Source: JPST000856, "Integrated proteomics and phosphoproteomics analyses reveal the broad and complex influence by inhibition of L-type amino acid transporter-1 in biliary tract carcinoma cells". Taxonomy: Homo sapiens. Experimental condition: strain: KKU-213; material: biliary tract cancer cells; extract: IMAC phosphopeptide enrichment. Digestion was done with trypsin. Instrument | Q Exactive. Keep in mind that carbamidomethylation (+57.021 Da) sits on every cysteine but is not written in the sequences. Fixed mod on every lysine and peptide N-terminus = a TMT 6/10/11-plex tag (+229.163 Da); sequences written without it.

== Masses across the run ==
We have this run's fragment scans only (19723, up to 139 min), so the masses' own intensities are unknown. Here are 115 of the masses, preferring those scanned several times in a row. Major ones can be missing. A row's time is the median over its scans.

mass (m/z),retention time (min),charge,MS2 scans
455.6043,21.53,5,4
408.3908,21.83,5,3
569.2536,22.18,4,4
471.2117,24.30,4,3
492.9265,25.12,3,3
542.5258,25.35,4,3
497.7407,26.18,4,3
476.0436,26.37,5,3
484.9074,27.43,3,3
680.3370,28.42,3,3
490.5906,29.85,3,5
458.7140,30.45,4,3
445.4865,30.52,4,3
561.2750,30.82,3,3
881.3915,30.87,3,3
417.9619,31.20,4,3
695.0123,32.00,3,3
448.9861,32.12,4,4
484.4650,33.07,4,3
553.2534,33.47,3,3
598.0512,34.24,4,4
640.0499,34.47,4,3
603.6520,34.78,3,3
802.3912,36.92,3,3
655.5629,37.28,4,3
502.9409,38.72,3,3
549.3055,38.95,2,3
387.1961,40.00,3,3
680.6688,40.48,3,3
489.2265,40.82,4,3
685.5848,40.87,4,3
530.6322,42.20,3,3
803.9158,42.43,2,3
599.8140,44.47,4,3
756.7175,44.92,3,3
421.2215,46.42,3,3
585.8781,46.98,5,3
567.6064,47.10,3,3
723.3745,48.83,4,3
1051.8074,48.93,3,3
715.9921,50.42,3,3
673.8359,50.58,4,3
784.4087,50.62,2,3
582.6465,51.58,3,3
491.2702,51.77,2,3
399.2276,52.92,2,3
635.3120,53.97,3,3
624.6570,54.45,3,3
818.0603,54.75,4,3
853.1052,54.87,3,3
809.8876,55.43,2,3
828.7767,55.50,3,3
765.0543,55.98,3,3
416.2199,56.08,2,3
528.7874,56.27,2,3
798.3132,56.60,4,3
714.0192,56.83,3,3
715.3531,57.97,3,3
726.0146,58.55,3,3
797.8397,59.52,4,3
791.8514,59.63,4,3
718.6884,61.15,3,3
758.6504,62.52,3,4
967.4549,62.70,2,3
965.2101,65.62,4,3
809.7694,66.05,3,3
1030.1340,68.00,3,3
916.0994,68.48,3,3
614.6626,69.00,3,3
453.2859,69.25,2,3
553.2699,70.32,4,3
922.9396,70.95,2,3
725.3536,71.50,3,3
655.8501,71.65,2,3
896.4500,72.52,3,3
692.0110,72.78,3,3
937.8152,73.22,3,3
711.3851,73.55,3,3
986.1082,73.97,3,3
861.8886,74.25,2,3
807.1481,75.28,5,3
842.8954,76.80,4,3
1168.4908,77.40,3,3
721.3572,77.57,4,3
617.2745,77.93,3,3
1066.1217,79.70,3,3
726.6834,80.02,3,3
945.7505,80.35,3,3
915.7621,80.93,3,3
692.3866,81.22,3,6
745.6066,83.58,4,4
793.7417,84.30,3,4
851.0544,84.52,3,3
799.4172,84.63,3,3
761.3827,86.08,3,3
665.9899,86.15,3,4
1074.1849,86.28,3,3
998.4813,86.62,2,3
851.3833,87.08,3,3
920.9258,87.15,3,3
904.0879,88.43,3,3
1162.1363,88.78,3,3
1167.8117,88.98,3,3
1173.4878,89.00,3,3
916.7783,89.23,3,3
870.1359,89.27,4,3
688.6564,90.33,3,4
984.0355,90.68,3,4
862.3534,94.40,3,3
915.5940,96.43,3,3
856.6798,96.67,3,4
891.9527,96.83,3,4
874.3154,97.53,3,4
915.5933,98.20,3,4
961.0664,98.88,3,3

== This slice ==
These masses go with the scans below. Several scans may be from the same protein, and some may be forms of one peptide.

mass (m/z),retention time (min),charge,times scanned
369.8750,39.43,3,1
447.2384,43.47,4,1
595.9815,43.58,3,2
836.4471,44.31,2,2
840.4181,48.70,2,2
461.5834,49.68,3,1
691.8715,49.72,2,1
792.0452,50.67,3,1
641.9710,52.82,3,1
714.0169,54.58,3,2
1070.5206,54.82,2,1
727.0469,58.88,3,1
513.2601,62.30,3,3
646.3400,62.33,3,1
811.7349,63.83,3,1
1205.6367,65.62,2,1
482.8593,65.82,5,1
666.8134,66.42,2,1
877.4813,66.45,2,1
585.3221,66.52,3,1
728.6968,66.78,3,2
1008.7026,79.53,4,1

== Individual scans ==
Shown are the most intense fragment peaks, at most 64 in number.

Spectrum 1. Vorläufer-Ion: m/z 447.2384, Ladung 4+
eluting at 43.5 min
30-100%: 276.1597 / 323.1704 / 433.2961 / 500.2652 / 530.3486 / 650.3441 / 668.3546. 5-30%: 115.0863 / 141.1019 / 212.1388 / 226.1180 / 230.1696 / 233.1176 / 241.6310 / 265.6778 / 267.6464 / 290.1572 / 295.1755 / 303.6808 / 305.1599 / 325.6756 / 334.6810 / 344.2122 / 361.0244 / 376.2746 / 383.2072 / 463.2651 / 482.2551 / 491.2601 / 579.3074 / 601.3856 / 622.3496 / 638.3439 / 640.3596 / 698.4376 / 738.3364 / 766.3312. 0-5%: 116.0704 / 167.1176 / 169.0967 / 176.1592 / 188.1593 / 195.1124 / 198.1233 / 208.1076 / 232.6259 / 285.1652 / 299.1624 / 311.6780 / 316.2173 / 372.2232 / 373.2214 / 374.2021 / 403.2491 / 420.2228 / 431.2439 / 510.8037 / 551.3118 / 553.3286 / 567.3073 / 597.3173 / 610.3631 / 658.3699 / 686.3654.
Likeliest peptide: NSS[+79.9663]PAPPQPAPGK, confident, 98%
Peak identities: 376.2746 y1; 433.2961 y2; 530.3486 y3; 265.6778 y3(2+); 601.3856 y4; 698.4376 y5; 510.8037 y8(2+); 344.2122 b1; 431.2439 b2; 766.3312 b5; 500.2652 b3-98; 597.3173 b4-98; 668.3546 b5-98; 316.2173 a1; 403.2491 a2; 738.3364 a5; 141.1019 int PA-28; 167.1176 int PP-28; 169.0967 int PA; 195.1124 int PP; 198.1233 int PQ-28; 226.1180 int PQ; 323.1704 int PPQ; 420.2228 int PPQP; 491.2601 int PAPPQ; 230.1696 tag ion

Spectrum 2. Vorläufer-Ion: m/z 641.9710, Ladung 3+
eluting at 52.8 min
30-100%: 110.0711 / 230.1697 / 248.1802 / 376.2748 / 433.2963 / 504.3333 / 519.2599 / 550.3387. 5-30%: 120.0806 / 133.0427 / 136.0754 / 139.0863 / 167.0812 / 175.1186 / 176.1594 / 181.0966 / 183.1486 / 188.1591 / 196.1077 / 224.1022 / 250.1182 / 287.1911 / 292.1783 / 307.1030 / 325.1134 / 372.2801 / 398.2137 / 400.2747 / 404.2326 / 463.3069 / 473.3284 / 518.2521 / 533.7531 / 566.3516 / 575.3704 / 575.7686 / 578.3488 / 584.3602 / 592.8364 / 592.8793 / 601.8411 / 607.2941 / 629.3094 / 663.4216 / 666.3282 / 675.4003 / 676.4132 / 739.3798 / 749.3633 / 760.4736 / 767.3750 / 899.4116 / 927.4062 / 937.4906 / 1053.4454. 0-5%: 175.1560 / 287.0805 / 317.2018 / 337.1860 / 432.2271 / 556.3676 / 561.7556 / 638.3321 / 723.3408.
Likeliest peptide: SSDFTCGS[+79.9663]PTAAGK, confident, 99%
Peak identities: 376.2748 y1; 433.2963 y2; 504.3333 y3; 575.3704 y4; 676.4132 y5; 317.2018 b1; 404.2326 b2; 519.2599 b3; 666.3282 b4; 767.3750 b5; 927.4062 b6; 749.3633 b5-18; 1053.4454 b8-98; 638.3321 a4; 739.3798 a5; 899.4116 a6; 120.0806 immonium F; 133.0427 immonium C(cam); 230.1697 tag ion

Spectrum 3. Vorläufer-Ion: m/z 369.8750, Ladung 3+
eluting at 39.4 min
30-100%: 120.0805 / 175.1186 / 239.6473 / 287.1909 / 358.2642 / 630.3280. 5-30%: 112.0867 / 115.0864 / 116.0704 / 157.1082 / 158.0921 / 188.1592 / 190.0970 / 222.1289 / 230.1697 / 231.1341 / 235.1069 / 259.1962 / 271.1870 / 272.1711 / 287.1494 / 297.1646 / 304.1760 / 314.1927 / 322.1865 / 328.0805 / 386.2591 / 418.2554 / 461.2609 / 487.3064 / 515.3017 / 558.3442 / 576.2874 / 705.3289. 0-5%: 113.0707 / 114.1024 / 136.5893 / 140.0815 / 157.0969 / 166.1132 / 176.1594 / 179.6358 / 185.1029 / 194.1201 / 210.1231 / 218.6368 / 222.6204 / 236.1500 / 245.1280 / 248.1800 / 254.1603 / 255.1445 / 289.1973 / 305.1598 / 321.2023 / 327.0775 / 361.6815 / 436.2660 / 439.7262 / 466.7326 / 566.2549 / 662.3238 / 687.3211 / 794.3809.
Likeliest peptide: GVEDFRR, confident, 99%
Peak identities: 175.1186 y1; 166.1132 y2(2+); 239.6473 y3(2+); 361.6815 y5(2+); 287.1909 b1; 386.2591 b2; 515.3017 b3; 630.3280 b4; 157.1082 y1-18; 158.0921 y1-17; 314.1927 y2-17; 461.2609 y3-17; 231.1341 y3-17(2+); 576.2874 y4-17; 705.3289 y5-17; 259.1962 a1; 358.2642 a2; 487.3064 a3; 304.1760 int FR; 112.0867 immonium R-17; 120.0805 immonium F; 230.1697 tag ion

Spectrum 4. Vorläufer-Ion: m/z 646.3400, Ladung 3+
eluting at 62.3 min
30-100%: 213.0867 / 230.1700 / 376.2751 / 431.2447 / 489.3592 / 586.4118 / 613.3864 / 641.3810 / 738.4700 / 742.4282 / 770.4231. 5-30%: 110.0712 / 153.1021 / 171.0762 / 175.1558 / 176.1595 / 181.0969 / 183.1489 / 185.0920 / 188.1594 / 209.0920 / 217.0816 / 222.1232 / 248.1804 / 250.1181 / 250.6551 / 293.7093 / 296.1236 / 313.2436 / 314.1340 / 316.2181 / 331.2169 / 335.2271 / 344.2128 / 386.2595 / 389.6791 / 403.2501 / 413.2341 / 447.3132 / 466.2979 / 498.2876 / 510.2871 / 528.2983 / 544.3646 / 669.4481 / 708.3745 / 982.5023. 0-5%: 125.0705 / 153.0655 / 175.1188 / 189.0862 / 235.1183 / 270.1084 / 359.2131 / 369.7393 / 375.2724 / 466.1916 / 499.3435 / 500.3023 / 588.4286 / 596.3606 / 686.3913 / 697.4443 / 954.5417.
Likeliest peptide: NSPLEPDTST[+79.9663]PLK, fairly confident, 95%
Peak identities: 376.2751 y1; 489.3592 y2; 586.4118 y3; 293.7093 y3(2+); 344.2128 b1; 431.2447 b2; 528.2983 b3; 641.3810 b4; 770.4231 b5; 982.5023 b7; 669.4481 y4-98; 335.2271 y4-98(2+); 413.2341 b2-18; 510.2871 b3-18; 316.2181 a1; 403.2501 a2; 500.3023 a3; 613.3864 a4; 742.4282 a5; 171.0762 int TS-18; 185.0920 int SP; 189.0862 int TS; 213.0867 int PD; 217.0816 int DT; 296.1236 int PDT-18; 314.1340 int PDT; 230.1700 tag ion

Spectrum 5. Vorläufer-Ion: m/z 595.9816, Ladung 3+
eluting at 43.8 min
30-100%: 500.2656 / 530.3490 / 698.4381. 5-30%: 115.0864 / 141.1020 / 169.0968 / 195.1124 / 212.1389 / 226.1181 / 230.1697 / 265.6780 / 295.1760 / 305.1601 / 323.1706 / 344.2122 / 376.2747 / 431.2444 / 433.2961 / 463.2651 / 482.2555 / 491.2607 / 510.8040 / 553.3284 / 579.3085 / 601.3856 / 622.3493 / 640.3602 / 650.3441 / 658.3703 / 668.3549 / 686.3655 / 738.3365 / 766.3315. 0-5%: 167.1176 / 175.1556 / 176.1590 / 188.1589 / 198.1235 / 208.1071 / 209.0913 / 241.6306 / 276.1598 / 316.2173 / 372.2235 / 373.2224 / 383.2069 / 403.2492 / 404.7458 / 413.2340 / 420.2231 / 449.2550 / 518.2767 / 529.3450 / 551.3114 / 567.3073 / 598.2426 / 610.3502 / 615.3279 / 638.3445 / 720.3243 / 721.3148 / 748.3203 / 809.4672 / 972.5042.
Same neutral mass as scan 1, at another charge and at about the same time. The peaks in common include scan 1's b5, y1, y2, y3, y3(2+), y4, y5 and y8(2+).
Likeliest peptide: NSS[+79.9663]PAPPQPAPGK, confident, 98%
Peak identities: 376.2747 y1; 433.2961 y2; 530.3490 y3; 265.6780 y3(2+); 601.3856 y4; 698.4381 y5; 510.8040 y8(2+); 344.2122 b1; 431.2444 b2; 598.2426 b3; 766.3315 b5; 809.4672 y6-17; 413.2340 b2-18; 500.2656 b3-98; 668.3549 b5-98; 748.3203 b5-18; 316.2173 a1; 403.2492 a2; 738.3365 a5; 141.1020 int PA-28; 167.1176 int PP-28; 169.0968 int PA; 195.1124 int PP; 198.1235 int PQ-28; 226.1181 int PQ; 323.1706 int PPQ; 420.2231 int PPQP; 491.2607 int PAPPQ; 230.1697 tag ion

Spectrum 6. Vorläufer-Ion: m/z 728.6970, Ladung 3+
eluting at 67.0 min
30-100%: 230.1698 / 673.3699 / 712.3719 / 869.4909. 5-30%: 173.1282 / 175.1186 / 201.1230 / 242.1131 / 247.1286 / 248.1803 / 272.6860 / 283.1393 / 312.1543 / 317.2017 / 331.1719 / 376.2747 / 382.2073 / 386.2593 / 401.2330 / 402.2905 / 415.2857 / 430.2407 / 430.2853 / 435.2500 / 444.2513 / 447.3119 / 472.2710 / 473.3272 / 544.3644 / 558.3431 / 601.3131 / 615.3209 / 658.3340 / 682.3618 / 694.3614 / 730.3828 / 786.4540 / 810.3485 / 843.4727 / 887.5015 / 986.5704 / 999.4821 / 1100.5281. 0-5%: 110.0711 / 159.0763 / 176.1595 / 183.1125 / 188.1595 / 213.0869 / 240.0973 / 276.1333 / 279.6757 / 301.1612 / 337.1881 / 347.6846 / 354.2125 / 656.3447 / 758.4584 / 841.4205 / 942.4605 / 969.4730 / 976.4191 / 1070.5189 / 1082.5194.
Likeliest peptide: SIQDLTVTGTEPGQVSS[+79.9663]R, tentative, 50%; or SIQDLTVTGTEPGQVS[+79.9663]SR, tentative, 50%
These differ only in where the modification sits.
Peak identities for the first candidate: 175.1186 y1; 810.3485 y7; 317.2017 b1; 430.2853 b2; 558.3431 b3; 673.3699 b4; 786.4540 b5; 887.5015 b6; 986.5704 b7; 331.1719 y3-98; 430.2407 y4-98; 615.3209 y6-98; 712.3719 y7-98; 841.4205 y8-98; 942.4605 y9-98; 999.4821 y10-98; 1100.5281 y11-98; 656.3447 b4-17; 869.4909 b6-18; 402.2905 a2; 758.4584 a5; 159.0763 int TG; 173.1282 int TV-28; 183.1125 int TV-18; 201.1230 int TV; 283.1393 int PGQ; 382.2073 int PGQV; 230.1698 tag ion

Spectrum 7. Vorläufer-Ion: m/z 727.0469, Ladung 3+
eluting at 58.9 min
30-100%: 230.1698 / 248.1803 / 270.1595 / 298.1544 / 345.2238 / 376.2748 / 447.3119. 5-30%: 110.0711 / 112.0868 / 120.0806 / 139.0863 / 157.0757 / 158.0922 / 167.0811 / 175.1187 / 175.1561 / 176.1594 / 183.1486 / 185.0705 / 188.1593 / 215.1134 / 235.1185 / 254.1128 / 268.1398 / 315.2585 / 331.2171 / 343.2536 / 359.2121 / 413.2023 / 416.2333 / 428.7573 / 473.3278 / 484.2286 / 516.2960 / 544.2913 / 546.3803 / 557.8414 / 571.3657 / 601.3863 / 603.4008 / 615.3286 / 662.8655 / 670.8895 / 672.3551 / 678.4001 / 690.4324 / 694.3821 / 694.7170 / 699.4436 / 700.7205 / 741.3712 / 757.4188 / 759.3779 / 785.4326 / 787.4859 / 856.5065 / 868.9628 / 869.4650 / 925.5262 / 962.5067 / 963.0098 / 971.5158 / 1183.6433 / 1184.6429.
Likeliest peptide: EGQAGS[+79.9663]PEKPLSDLGR, confident, 99%
Peak identities: 175.1187 y1; 345.2238 y3; 757.4188 y7; 557.8414 y8(2+); 670.8895 y10(2+); 359.2121 b1; 416.2333 b2; 544.2913 b3; 615.3286 b4; 672.3551 b5; 158.0922 y1-17; 215.1134 y2-17; 741.3712 b6-98; 662.8655 b9-98(2+); 868.9628 b13-98(2+); 331.2171 a1; 516.2960 a3; 694.3821 parent-98(3+); 413.2023 int PLSD; 112.0868 immonium R-17; 230.1698 tag ion; 694.7170 parent-98(3+) iso1; 869.4650 b13-98(2+) iso1

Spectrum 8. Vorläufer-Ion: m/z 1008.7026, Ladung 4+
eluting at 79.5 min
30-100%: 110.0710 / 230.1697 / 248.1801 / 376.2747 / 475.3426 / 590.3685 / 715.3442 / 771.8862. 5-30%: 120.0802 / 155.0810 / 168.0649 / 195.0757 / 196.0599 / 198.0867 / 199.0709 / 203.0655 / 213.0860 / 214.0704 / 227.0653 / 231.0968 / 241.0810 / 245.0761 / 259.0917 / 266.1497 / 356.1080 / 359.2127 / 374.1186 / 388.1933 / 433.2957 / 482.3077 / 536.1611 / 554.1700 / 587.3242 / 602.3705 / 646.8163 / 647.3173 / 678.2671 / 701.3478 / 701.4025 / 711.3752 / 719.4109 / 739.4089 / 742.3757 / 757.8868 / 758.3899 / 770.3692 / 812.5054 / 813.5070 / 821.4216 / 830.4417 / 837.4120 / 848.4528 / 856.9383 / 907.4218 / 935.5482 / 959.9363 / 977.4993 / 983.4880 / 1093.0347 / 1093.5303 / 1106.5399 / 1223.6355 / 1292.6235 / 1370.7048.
Likeliest peptide: no peptide assigned

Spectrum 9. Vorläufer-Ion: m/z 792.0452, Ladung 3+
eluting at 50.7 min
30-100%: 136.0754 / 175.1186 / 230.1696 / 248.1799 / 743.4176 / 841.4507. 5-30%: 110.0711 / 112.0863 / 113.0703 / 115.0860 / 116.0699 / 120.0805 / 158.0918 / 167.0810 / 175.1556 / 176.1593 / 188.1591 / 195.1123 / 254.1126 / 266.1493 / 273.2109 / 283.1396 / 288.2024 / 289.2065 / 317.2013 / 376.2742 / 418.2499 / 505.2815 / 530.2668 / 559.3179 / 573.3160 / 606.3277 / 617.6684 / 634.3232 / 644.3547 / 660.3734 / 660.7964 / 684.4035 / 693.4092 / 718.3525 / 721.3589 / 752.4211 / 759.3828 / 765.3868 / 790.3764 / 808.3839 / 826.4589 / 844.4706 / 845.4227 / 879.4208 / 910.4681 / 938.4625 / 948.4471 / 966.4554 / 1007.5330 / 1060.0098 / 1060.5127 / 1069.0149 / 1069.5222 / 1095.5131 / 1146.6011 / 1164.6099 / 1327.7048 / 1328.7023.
Likeliest peptide: STSESSASFPRS[+79.9663]PGQPSSLR, fairly confident, 90%; or STSESSAS[+79.9663]FPRSPGQPSSLR, doubtful, 10%
These differ only in where the modification sits.
Peak identities for the first candidate: 175.1186 y1; 288.2024 y2; 559.3179 y5; 841.4507 y8; 317.2013 b1; 418.2499 b2; 505.2815 b3; 634.3232 b4; 721.3589 b5; 808.3839 b6; 879.4208 b7; 966.4554 b8; 158.0918 y1-17; 910.4681 y9-98; 790.3764 b6-18; 948.4471 b8-18; 1095.5131 b9-18; 718.3525 b12-98(2+); 289.2065 a1; 606.3277 a4; 938.4625 a8; 759.3828 parent-98(3+); 283.1396 int PGQ; 112.0863 immonium R-17; 120.0805 immonium F; 230.1696 tag ion

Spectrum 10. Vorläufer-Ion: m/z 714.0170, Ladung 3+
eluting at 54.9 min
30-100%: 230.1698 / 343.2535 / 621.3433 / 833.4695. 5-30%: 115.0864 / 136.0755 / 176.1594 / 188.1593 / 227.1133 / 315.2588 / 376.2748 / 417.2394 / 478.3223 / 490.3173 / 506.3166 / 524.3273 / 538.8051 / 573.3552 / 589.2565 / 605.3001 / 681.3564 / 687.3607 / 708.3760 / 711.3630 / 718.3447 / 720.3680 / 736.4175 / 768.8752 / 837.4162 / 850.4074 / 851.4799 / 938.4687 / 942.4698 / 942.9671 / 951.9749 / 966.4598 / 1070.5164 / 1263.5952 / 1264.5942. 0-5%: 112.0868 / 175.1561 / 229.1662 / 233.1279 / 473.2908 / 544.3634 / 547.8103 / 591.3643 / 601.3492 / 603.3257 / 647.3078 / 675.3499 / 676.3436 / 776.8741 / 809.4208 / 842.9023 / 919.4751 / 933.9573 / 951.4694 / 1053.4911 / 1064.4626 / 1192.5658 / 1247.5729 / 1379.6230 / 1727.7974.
Likeliest peptide: LYNSEES[+79.9663]RPYTNK as its M+1 isotope, tentative, 55%; or LYNSEESRPYT[+79.9663]NK as its M+1 isotope, doubtful, 20%; or LYNS[+79.9663]EESRPYTNK as its M+1 isotope, doubtful, 10%
These differ only in where the modification sits.
Peak identities for the first candidate: 376.2748 y1; 490.3173 y2; 591.3643 y3; 851.4799 y5; 343.2535 b1; 506.3166 b2; 473.2908 y2-17; 573.3552 y3-18; 736.4175 y4-18; 833.4695 y5-18; 417.2394 y5-18(2+); 538.8051 y7-98(2+); 711.3630 y10-98(2+); 315.2588 a1; 478.3223 a2; 112.0868 immonium R-17; 136.0755 immonium Y; 230.1698 tag ion

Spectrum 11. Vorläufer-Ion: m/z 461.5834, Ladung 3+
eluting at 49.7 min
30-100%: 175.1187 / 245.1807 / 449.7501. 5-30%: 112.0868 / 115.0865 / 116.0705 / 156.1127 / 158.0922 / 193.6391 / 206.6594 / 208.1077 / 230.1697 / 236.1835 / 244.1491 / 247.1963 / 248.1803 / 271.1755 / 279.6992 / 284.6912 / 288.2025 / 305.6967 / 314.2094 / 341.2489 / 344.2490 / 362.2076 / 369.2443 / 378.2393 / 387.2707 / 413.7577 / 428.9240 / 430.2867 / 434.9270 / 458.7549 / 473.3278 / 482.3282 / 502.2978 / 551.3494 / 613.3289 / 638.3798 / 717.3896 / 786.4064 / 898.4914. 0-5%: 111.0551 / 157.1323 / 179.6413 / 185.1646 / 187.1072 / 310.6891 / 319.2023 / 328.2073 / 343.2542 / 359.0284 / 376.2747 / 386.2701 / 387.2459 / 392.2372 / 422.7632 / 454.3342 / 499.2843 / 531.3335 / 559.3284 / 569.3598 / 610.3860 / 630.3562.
Likeliest peptide: RLS[+79.9663]SQDVLR, confident, 98%
Peak identities: 175.1187 y1; 288.2025 y2; 387.2707 y3; 502.2978 y4; 630.3562 y5; 717.3896 y6; 386.2701 b1; 193.6391 b1(2+); 158.0922 y1-17; 271.1755 y2-17; 613.3289 y5-17; 786.4064 y7-98; 482.3282 b2-17; 284.6912 b3-98(2+); 328.2073 b4-98(2+); 392.2372 b5-98(2+); 898.4914 b6-98; 449.7501 b6-98(2+); 499.2843 b7-98(2+); 428.9240 parent-98(3+); 112.0868 immonium R-17; 230.1697 tag ion

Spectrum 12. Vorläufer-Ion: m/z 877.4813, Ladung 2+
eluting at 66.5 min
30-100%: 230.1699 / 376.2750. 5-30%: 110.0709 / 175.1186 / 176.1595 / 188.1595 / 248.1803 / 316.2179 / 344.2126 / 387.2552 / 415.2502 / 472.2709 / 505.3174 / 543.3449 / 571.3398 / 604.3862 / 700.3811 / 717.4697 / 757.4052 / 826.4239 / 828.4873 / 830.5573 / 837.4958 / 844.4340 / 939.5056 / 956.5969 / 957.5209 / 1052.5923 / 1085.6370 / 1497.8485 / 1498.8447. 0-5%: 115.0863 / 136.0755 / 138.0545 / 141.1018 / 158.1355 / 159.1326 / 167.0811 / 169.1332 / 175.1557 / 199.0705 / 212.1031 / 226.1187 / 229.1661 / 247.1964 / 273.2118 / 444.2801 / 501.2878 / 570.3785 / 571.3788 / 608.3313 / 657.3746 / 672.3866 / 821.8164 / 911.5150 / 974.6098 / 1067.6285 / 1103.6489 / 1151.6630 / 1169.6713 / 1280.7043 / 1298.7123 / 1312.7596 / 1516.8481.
Likeliest peptide: NAGVEGS[+79.9663]LIVEK, confident, 99%
Peak identities: 376.2750 y1; 505.3174 y2; 604.3862 y3; 717.4697 y4; 830.5573 y5; 344.2126 b1; 415.2502 b2; 472.2709 b3; 571.3398 b4; 700.3811 b5; 757.4052 b6; 956.5969 y7-98; 1085.6370 y8-98; 1312.7596 y11-98; 826.4239 b7-98; 939.5056 b8-98; 1052.5923 b9-98; 1151.6630 b10-98; 1280.7043 b11-98; 316.2179 a1; 387.2552 a2; 444.2801 a3; 543.3449 a4; 672.3866 a5; 828.4873 parent-98(2+); 230.1699 tag ion

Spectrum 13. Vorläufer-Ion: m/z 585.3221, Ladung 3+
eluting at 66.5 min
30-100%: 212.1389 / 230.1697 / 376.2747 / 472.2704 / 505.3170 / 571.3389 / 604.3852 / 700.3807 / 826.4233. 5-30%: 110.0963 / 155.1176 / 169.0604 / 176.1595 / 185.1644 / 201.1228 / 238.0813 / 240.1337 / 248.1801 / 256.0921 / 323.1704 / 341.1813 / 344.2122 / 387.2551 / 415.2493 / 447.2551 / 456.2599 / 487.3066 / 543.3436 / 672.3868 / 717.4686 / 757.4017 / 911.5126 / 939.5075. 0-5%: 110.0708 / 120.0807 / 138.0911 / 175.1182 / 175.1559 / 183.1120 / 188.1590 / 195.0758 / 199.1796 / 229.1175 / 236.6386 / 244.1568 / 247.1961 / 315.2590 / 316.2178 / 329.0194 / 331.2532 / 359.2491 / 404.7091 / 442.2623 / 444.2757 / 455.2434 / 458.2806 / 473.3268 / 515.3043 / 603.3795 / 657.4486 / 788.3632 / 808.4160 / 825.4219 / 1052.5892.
Same neutral mass as scan 12, in a different charge state and at about the same time. Recurring here: that scan's b3, b4, b5, b6, y1, y2, y3 and y4.
Likeliest peptide: NAGVEGS[+79.9663]LIVEK, confident, 99%
Peak identities: 376.2747 y1; 505.3170 y2; 604.3852 y3; 717.4686 y4; 344.2122 b1; 415.2493 b2; 472.2704 b3; 571.3389 b4; 700.3807 b5; 757.4017 b6; 359.2491 y1-17; 487.3066 y2-18; 244.1568 y2-18(2+); 455.2434 b3-17; 826.4233 b7-98; 939.5075 b8-98; 1052.5892 b9-98; 316.2178 a1; 387.2551 a2; 444.2757 a3; 543.3436 a4; 672.3868 a5; 201.1228 int VE-28; 229.1175 int VE; 230.1697 tag ion

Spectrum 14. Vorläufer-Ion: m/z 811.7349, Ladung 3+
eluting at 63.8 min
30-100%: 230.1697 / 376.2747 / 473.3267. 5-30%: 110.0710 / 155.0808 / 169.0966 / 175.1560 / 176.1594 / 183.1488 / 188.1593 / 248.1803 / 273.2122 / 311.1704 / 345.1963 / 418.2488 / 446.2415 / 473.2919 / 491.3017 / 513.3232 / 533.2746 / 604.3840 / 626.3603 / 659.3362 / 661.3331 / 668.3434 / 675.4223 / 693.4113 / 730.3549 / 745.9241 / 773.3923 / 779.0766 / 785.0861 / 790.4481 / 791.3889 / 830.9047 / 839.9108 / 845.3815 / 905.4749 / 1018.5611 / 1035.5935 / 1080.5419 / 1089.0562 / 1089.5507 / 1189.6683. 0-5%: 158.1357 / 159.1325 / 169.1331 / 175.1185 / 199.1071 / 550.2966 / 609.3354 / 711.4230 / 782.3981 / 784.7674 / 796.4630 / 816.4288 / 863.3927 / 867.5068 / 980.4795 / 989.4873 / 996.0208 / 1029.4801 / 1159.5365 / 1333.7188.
Likeliest peptide: DTSQS[+79.9663]DKDLDDALDK, confident, 98%
Peak identities: 376.2747 y1; 491.3017 y2; 604.3840 y3; 675.4223 y4; 790.4481 y5; 905.4749 y6; 1018.5611 y7; 745.9241 y9(2+); 345.1963 b1; 446.2415 b2; 533.2746 b3; 661.3331 b4; 473.2919 y2-18; 996.0208 y14-98(2+); 730.3549 b5-98; 845.3815 b6-98; 659.3362 b8-98(2+); 773.3923 b10-98(2+); 830.9047 b11-98(2+); 980.4795 b14-98(2+); 418.2488 a2; 779.0766 parent-98(3+); 230.1697 tag ion

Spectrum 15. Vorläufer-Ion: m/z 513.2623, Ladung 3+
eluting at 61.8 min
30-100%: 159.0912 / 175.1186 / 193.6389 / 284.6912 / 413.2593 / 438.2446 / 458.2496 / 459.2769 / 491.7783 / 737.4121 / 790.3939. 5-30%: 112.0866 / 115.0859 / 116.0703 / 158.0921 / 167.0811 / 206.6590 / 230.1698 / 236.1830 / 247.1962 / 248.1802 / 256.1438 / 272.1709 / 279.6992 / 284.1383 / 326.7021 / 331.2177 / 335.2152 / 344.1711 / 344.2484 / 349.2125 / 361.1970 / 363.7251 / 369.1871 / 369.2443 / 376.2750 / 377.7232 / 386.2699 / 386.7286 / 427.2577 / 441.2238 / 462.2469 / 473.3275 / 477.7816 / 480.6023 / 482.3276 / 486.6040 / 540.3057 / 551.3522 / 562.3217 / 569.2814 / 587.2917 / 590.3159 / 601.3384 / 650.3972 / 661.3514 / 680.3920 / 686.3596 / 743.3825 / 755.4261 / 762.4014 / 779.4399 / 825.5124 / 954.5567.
Likeliest peptide: RLS[+79.9663]EGVEPWR, confident, 99%
Peak identities: 175.1186 y1; 361.1970 y2; 458.2496 y3; 587.2917 y4; 686.3596 y5; 743.3825 y6; 386.2699 b1; 193.6389 b1(2+); 158.0921 y1-17; 344.1711 y2-17; 441.2238 y3-17; 569.2814 y4-18; 482.3276 b2-17; 284.6912 b3-98(2+); 349.2125 b4-98(2+); 377.7232 b5-98(2+); 427.2577 b6-98(2+); 491.7783 b7-98(2+); 540.3057 b8-98(2+); 480.6023 parent-98(3+); 256.1438 int PW-28; 284.1383 int PW; 112.0866 immonium R-17; 159.0912 immonium W; 230.1698 tag ion

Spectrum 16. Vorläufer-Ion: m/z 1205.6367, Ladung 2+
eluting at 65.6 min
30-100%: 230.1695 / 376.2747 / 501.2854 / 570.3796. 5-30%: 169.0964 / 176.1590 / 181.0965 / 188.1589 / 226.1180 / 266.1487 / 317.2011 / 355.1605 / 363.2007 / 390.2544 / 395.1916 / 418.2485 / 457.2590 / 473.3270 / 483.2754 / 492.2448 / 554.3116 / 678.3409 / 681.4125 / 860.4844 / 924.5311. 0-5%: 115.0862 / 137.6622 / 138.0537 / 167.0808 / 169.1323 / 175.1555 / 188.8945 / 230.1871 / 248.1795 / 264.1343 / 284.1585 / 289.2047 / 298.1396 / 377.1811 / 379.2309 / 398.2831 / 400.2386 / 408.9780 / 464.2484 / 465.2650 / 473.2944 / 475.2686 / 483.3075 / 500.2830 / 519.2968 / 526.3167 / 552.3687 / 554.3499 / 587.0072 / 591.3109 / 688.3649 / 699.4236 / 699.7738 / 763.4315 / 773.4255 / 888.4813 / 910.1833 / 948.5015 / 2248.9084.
Likeliest peptide: STTPPPAEPVS[+79.9663]LPQEPPK, fairly confident, 85%
Peak identities: 376.2747 y1; 473.3270 y2; 570.3796 y3; 699.4236 y4; 924.5311 y6; 317.2011 b1; 418.2485 b2; 519.2968 b3; 552.3687 y3-18; 681.4125 y4-18; 400.2386 b2-18; 501.2854 b3-18; 289.2047 a1; 390.2544 a2; 169.0964 int PA; 226.1180 int PQ; 266.1487 int PPA; 298.1396 int PAE; 355.1605 int PQE; 363.2007 int PPPA; 395.1916 int PPAE; 492.2448 int PPPAE; 591.3109 int PPAEPV; 230.1695 tag ion

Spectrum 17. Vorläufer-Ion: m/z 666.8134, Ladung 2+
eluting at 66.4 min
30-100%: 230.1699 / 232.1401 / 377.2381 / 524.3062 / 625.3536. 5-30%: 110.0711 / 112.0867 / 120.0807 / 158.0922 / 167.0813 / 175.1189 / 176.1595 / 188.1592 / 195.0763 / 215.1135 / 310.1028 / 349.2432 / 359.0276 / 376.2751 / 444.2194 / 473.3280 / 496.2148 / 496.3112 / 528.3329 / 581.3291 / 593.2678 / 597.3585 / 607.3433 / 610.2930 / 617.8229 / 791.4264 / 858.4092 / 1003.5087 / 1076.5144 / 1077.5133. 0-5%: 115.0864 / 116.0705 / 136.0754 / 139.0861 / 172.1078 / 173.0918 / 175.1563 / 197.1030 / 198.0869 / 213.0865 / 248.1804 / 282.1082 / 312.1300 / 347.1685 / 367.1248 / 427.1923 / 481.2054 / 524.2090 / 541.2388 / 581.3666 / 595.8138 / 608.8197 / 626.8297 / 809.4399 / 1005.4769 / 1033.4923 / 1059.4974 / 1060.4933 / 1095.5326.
Likeliest peptide: FFTPS[+79.9663]PDGR, confident, 99%
Peak identities: 175.1189 y1; 232.1401 y2; 347.1685 y3; 444.2194 y4; 377.2381 b1; 524.3062 b2; 625.3536 b3; 158.0922 y1-17; 215.1135 y2-17; 427.1923 y4-17; 610.2930 y6-98; 858.4092 y8-98; 607.3433 b3-18; 791.4264 b5-98; 1003.5087 b7-98; 349.2432 a1; 496.3112 a2; 597.3585 a3; 617.8229 parent-98(2+); 213.0865 int PD; 112.0867 immonium R-17; 120.0807 immonium F; 230.1699 tag ion

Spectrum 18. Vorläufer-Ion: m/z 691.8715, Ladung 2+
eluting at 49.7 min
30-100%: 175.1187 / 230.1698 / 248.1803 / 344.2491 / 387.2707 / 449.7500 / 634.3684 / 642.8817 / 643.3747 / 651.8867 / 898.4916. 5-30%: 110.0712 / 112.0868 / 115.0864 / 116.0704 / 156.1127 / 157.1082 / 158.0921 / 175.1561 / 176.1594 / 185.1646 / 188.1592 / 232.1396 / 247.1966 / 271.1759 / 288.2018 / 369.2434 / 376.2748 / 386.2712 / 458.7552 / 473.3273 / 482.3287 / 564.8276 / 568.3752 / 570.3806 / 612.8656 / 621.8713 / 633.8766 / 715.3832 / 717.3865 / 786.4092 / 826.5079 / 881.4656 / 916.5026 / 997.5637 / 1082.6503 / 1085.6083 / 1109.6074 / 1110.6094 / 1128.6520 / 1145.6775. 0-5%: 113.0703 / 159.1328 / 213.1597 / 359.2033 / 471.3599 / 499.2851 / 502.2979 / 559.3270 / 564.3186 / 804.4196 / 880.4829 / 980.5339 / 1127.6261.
Same neutral mass as scan 11, at another charge and at about the same time. The peaks in common include that scan's b1, y1, y2, y3, y4 and y6.
Likeliest peptide: RLS[+79.9663]SQDVLR, fairly confident, 95%
Peak identities: 175.1187 y1; 288.2018 y2; 387.2707 y3; 502.2979 y4; 717.3865 y6; 386.2712 b1; 157.1082 y1-18; 158.0921 y1-17; 271.1759 y2-17; 786.4092 y7-98; 482.3287 b2-17; 568.3752 b3-98; 898.4916 b6-98; 449.7500 b6-98(2+); 997.5637 b7-98; 499.2851 b7-98(2+); 471.3599 a2; 642.8817 parent-98(2+); 185.1646 int VL-28; 213.1597 int VL; 112.0868 immonium R-17; 230.1698 tag ion

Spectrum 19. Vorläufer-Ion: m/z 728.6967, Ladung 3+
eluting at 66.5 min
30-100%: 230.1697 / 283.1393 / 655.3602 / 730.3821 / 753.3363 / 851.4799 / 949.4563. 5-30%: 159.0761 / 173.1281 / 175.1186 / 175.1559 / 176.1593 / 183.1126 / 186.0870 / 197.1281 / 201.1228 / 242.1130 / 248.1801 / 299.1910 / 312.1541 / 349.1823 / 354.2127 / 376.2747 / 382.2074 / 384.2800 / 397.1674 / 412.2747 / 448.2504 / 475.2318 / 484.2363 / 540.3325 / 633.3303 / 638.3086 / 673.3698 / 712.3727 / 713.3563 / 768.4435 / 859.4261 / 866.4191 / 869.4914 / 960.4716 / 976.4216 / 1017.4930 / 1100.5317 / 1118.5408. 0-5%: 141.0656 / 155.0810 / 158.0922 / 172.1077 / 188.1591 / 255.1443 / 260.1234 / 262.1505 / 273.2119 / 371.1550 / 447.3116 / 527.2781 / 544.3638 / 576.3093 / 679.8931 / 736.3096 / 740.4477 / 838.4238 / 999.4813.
Likeliest peptide: S[+79.9663]IQDLTVTGTEPGQVSSR, confident, 99%
Peak identities: 175.1186 y1; 262.1505 y2; 349.1823 y3; 448.2504 y4; 576.3093 y5; 633.3303 y6; 730.3821 y7; 859.4261 y8; 960.4716 y9; 1017.4930 y10; 1118.5408 y11; 397.1674 b1; 638.3086 b3; 753.3363 b4; 866.4191 b5; 158.0922 y1-17; 712.3727 y7-18; 713.3563 y7-17; 999.4813 y10-18; 1100.5317 y11-18; 412.2747 b2-98; 540.3325 b3-98; 655.3602 b4-98; 736.3096 b4-17; 768.4435 b5-98; 869.4914 b6-98; 949.4563 b6-18; 838.4238 a5; 141.0656 int TG-18; 155.0810 int PG; 159.0761 int TG; 173.1281 int TV-28; 183.1126 int TV-18; 186.0870 int GQ; 201.1228 int TV; 242.1130 int TGT-18; 260.1234 int TGT; 283.1393 int PGQ; 382.2074 int PGQV; 230.1697 tag ion

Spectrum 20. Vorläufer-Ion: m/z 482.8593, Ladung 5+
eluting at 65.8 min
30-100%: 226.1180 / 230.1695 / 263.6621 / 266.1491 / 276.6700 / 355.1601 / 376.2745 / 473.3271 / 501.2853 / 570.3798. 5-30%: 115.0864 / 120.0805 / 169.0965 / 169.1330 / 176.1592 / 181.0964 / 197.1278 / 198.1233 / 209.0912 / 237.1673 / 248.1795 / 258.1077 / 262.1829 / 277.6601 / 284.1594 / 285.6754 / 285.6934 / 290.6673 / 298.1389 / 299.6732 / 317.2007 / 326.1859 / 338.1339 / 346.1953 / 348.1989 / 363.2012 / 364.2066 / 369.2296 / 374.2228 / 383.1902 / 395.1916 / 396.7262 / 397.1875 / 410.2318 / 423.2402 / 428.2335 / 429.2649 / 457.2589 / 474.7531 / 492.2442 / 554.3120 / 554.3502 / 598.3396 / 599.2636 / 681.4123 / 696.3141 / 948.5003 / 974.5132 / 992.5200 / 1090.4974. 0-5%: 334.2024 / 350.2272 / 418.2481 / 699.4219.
Same neutral mass as scan 16, in a different charge state and at about the same time. A modification may sit on another residue here, which would move the fragments between the two sites. Shared peaks include scan 16's b1, b2, y1, y2, y3 and y4.
Likeliest peptide: STT[+79.9663]PPPAEPVSLPQEPPK, fairly confident, 95%
Peak identities: 376.2745 y1; 473.3271 y2; 237.1673 y2(2+); 570.3798 y3; 285.6934 y3(2+); 699.4219 y4; 317.2007 b1; 418.2481 b2; 599.2636 b3; 696.3141 b4; 1090.4974 b8; 681.4123 y4-18; 554.3120 y8-17(2+); 501.2853 b3-98; 598.3396 b4-98; 992.5200 b8-98; 266.1491 int PPA; 284.1594 int PVS; 298.1389 int PAE; 355.1601 int PQE; 363.2012 int PPPA; 395.1916 int PPAE; 492.2442 int PPPAE; 230.1695 tag ion

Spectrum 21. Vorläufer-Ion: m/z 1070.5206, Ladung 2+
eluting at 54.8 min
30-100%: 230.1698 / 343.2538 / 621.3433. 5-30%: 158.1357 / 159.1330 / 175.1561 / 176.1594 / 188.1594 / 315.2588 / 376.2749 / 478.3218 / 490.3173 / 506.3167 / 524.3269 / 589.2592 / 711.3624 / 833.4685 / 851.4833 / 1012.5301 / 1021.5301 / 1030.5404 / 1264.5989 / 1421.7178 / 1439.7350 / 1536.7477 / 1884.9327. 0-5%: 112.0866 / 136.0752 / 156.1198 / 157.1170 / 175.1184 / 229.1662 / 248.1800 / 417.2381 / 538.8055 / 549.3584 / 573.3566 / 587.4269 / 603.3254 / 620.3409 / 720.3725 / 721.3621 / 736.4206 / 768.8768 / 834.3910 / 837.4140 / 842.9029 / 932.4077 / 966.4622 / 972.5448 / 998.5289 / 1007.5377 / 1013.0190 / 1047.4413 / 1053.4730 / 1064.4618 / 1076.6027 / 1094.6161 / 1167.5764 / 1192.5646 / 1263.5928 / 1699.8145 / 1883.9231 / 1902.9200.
Likeliest peptide: LYN[+0.9840]S[+79.9663]EESRPYTNK, fairly confident, 85%
Peak identities: 376.2749 y1; 490.3173 y2; 851.4833 y5; 1094.6161 y7; 343.2538 b1; 506.3167 b2; 621.3433 b3; 573.3566 y3-18; 736.4206 y4-18; 833.4685 y5-18; 1076.6027 y7-18; 538.8055 y7-18(2+); 1421.7178 y10-98; 711.3624 y10-98(2+); 1536.7477 y11-98; 768.8768 y11-98(2+); 1699.8145 y12-98; 315.2588 a1; 478.3218 a2; 1021.5301 parent-98(2+); 112.0866 immonium R-17; 136.0752 immonium Y; 230.1698 tag ion

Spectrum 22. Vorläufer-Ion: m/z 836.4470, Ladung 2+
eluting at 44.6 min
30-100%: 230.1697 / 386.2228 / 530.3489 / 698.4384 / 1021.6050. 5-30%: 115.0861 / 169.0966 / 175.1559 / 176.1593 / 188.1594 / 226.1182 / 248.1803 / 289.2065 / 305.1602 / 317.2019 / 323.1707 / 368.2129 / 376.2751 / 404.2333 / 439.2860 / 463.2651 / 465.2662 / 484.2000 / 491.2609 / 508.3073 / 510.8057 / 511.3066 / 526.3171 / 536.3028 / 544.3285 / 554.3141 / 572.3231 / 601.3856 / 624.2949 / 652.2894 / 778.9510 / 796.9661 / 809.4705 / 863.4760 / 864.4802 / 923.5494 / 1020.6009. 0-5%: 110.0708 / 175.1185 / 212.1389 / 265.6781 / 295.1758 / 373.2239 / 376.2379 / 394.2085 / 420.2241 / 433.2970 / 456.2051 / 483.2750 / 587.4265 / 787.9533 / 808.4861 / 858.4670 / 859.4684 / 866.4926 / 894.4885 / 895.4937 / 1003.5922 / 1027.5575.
Compared with scan 5, the neutral mass is about 114.04 Da lighter. Shared peaks include scan 5's y1, y2, y3, y4, y5 and y8(2+). Shifted by that mass: scan 5's b2 to 317.2019 (b1 here), b3 to 484.2000 (b2 here), b5 to 652.2894 (b4 here).
Likeliest peptide: SS[+79.9663]PAPPQPAPGK, confident, 99%
Peak identities: 376.2751 y1; 433.2970 y2; 530.3489 y3; 601.3856 y4; 698.4384 y5; 923.5494 y7; 1020.6009 y8; 510.8057 y8(2+); 317.2019 b1; 484.2000 b2; 652.2894 b4; 809.4705 y6-17; 386.2228 b2-98; 483.2750 b3-98; 554.3141 b4-98; 289.2065 a1; 456.2051 a2; 624.2949 a4; 169.0966 int PA; 226.1182 int PQ; 323.1707 int PPQ; 394.2085 int APPQ; 420.2241 int PPQP; 491.2609 int PAPPQ; 230.1697 tag ion

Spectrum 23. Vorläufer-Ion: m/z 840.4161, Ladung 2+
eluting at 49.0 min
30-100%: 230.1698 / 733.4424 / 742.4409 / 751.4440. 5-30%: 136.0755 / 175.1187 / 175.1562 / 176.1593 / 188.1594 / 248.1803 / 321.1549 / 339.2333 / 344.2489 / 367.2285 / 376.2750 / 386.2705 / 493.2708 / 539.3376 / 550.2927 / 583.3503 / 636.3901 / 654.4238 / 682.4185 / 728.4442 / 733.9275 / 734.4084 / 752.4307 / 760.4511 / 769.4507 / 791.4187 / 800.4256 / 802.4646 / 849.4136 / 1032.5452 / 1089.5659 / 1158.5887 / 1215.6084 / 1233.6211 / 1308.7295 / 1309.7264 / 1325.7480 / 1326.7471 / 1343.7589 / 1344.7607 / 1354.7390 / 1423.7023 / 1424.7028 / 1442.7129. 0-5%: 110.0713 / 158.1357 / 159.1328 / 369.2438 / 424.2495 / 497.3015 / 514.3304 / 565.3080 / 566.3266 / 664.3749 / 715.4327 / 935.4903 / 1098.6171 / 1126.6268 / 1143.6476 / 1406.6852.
Likeliest peptide: RQS[+79.9663]VS[+79.9663]PPYK, confident, 99%
Peak identities: 376.2750 y1; 539.3376 y2; 636.3901 y3; 733.4424 y4; 367.2285 y4(2+); 386.2705 b1; 514.3304 b2; 715.4327 y4-18; 802.4646 y5-98; 497.3015 b2-17; 583.3503 b3-98; 682.4185 b4-98; 849.4136 b5-98; 136.0755 immonium Y; 230.1698 tag ion

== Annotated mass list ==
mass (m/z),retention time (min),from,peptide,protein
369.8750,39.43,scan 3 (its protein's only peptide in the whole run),GVEDFRR,TOX4 (rests on one peptide)
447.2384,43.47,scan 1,NSS[+79.9663]PAPPQPAPGK,CDK12
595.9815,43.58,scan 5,NSS[+79.9663]PAPPQPAPGK,CDK12
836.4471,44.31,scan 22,SS[+79.9663]PAPPQPAPGK,CDK12
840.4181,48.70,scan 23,RQS[+79.9663]VS[+79.9663]PPYK,CDK12
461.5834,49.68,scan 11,RLS[+79.9663]SQDVLR,KAT6A
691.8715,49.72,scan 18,RLS[+79.9663]SQDVLR,KAT6A
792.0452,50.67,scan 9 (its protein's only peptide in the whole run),STSESSASFPRS[+79.9663]PGQPSSLR (site uncertain),SZT2 (rests on one peptide)
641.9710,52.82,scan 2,SSDFTCGS[+79.9663]PTAAGK,CAST (or a close relative)
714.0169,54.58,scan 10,LYNSEES[+79.9663]RPYTNK as its M+1 isotope (site uncertain),CDK12
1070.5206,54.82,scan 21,LYN[+0.9840]S[+79.9663]EESRPYTNK,CDK12
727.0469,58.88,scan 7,EGQAGS[+79.9663]PEKPLSDLGR,KAT6A (or a close relative)
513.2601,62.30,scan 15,RLS[+79.9663]EGVEPWR,KAT6A
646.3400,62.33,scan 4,NSPLEPDTST[+79.9663]PLK,KAT6A
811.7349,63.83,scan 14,DTSQS[+79.9663]DKDLDDALDK,CAST (or a close relative)
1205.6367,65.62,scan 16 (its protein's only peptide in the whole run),STTPPPAEPVS[+79.9663]LPQEPPK,G3BP2 (rests on one peptide)
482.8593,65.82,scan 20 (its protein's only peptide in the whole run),STT[+79.9663]PPPAEPVSLPQEPPK,G3BP2 (rests on one peptide)
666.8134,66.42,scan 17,FFTPS[+79.9663]PDGR,KAT6A (or a close relative)
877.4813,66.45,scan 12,NAGVEGS[+79.9663]LIVEK,HSPD1
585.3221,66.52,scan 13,NAGVEGS[+79.9663]LIVEK,HSPD1
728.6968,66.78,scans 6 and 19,S[+79.9663]IQDLTVTGTEPGQVSSR,MAP3K7
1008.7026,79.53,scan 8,unknown,-

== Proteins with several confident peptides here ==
- Scans 1, 5, 10, 21, 22 and 23: 4 peptides of Cyclin-dependent kinase 12 (CDK12, Q9NYV4). These scans cover residues 272-280, 883-895 and 1081-1093 of its 1490 residues.
- Scans 2 and 14: 2 peptides of Isoform 5 of Calpastatin (CAST, P20810-5). These scans cover residues 284-297 and 607-621 of its 756 residues. Each could also come from a close relative.
- Scans 4, 7, 11, 15, 17 and 18: 5 peptides of Histone acetyltransferase KAT6A (KAT6A, Q92794). These scans cover residues 416-424, 673-688, 939-948, 1087-1095 and 1135-1147 of its 2004 residues. 2 of the peptides could also come from a close relative.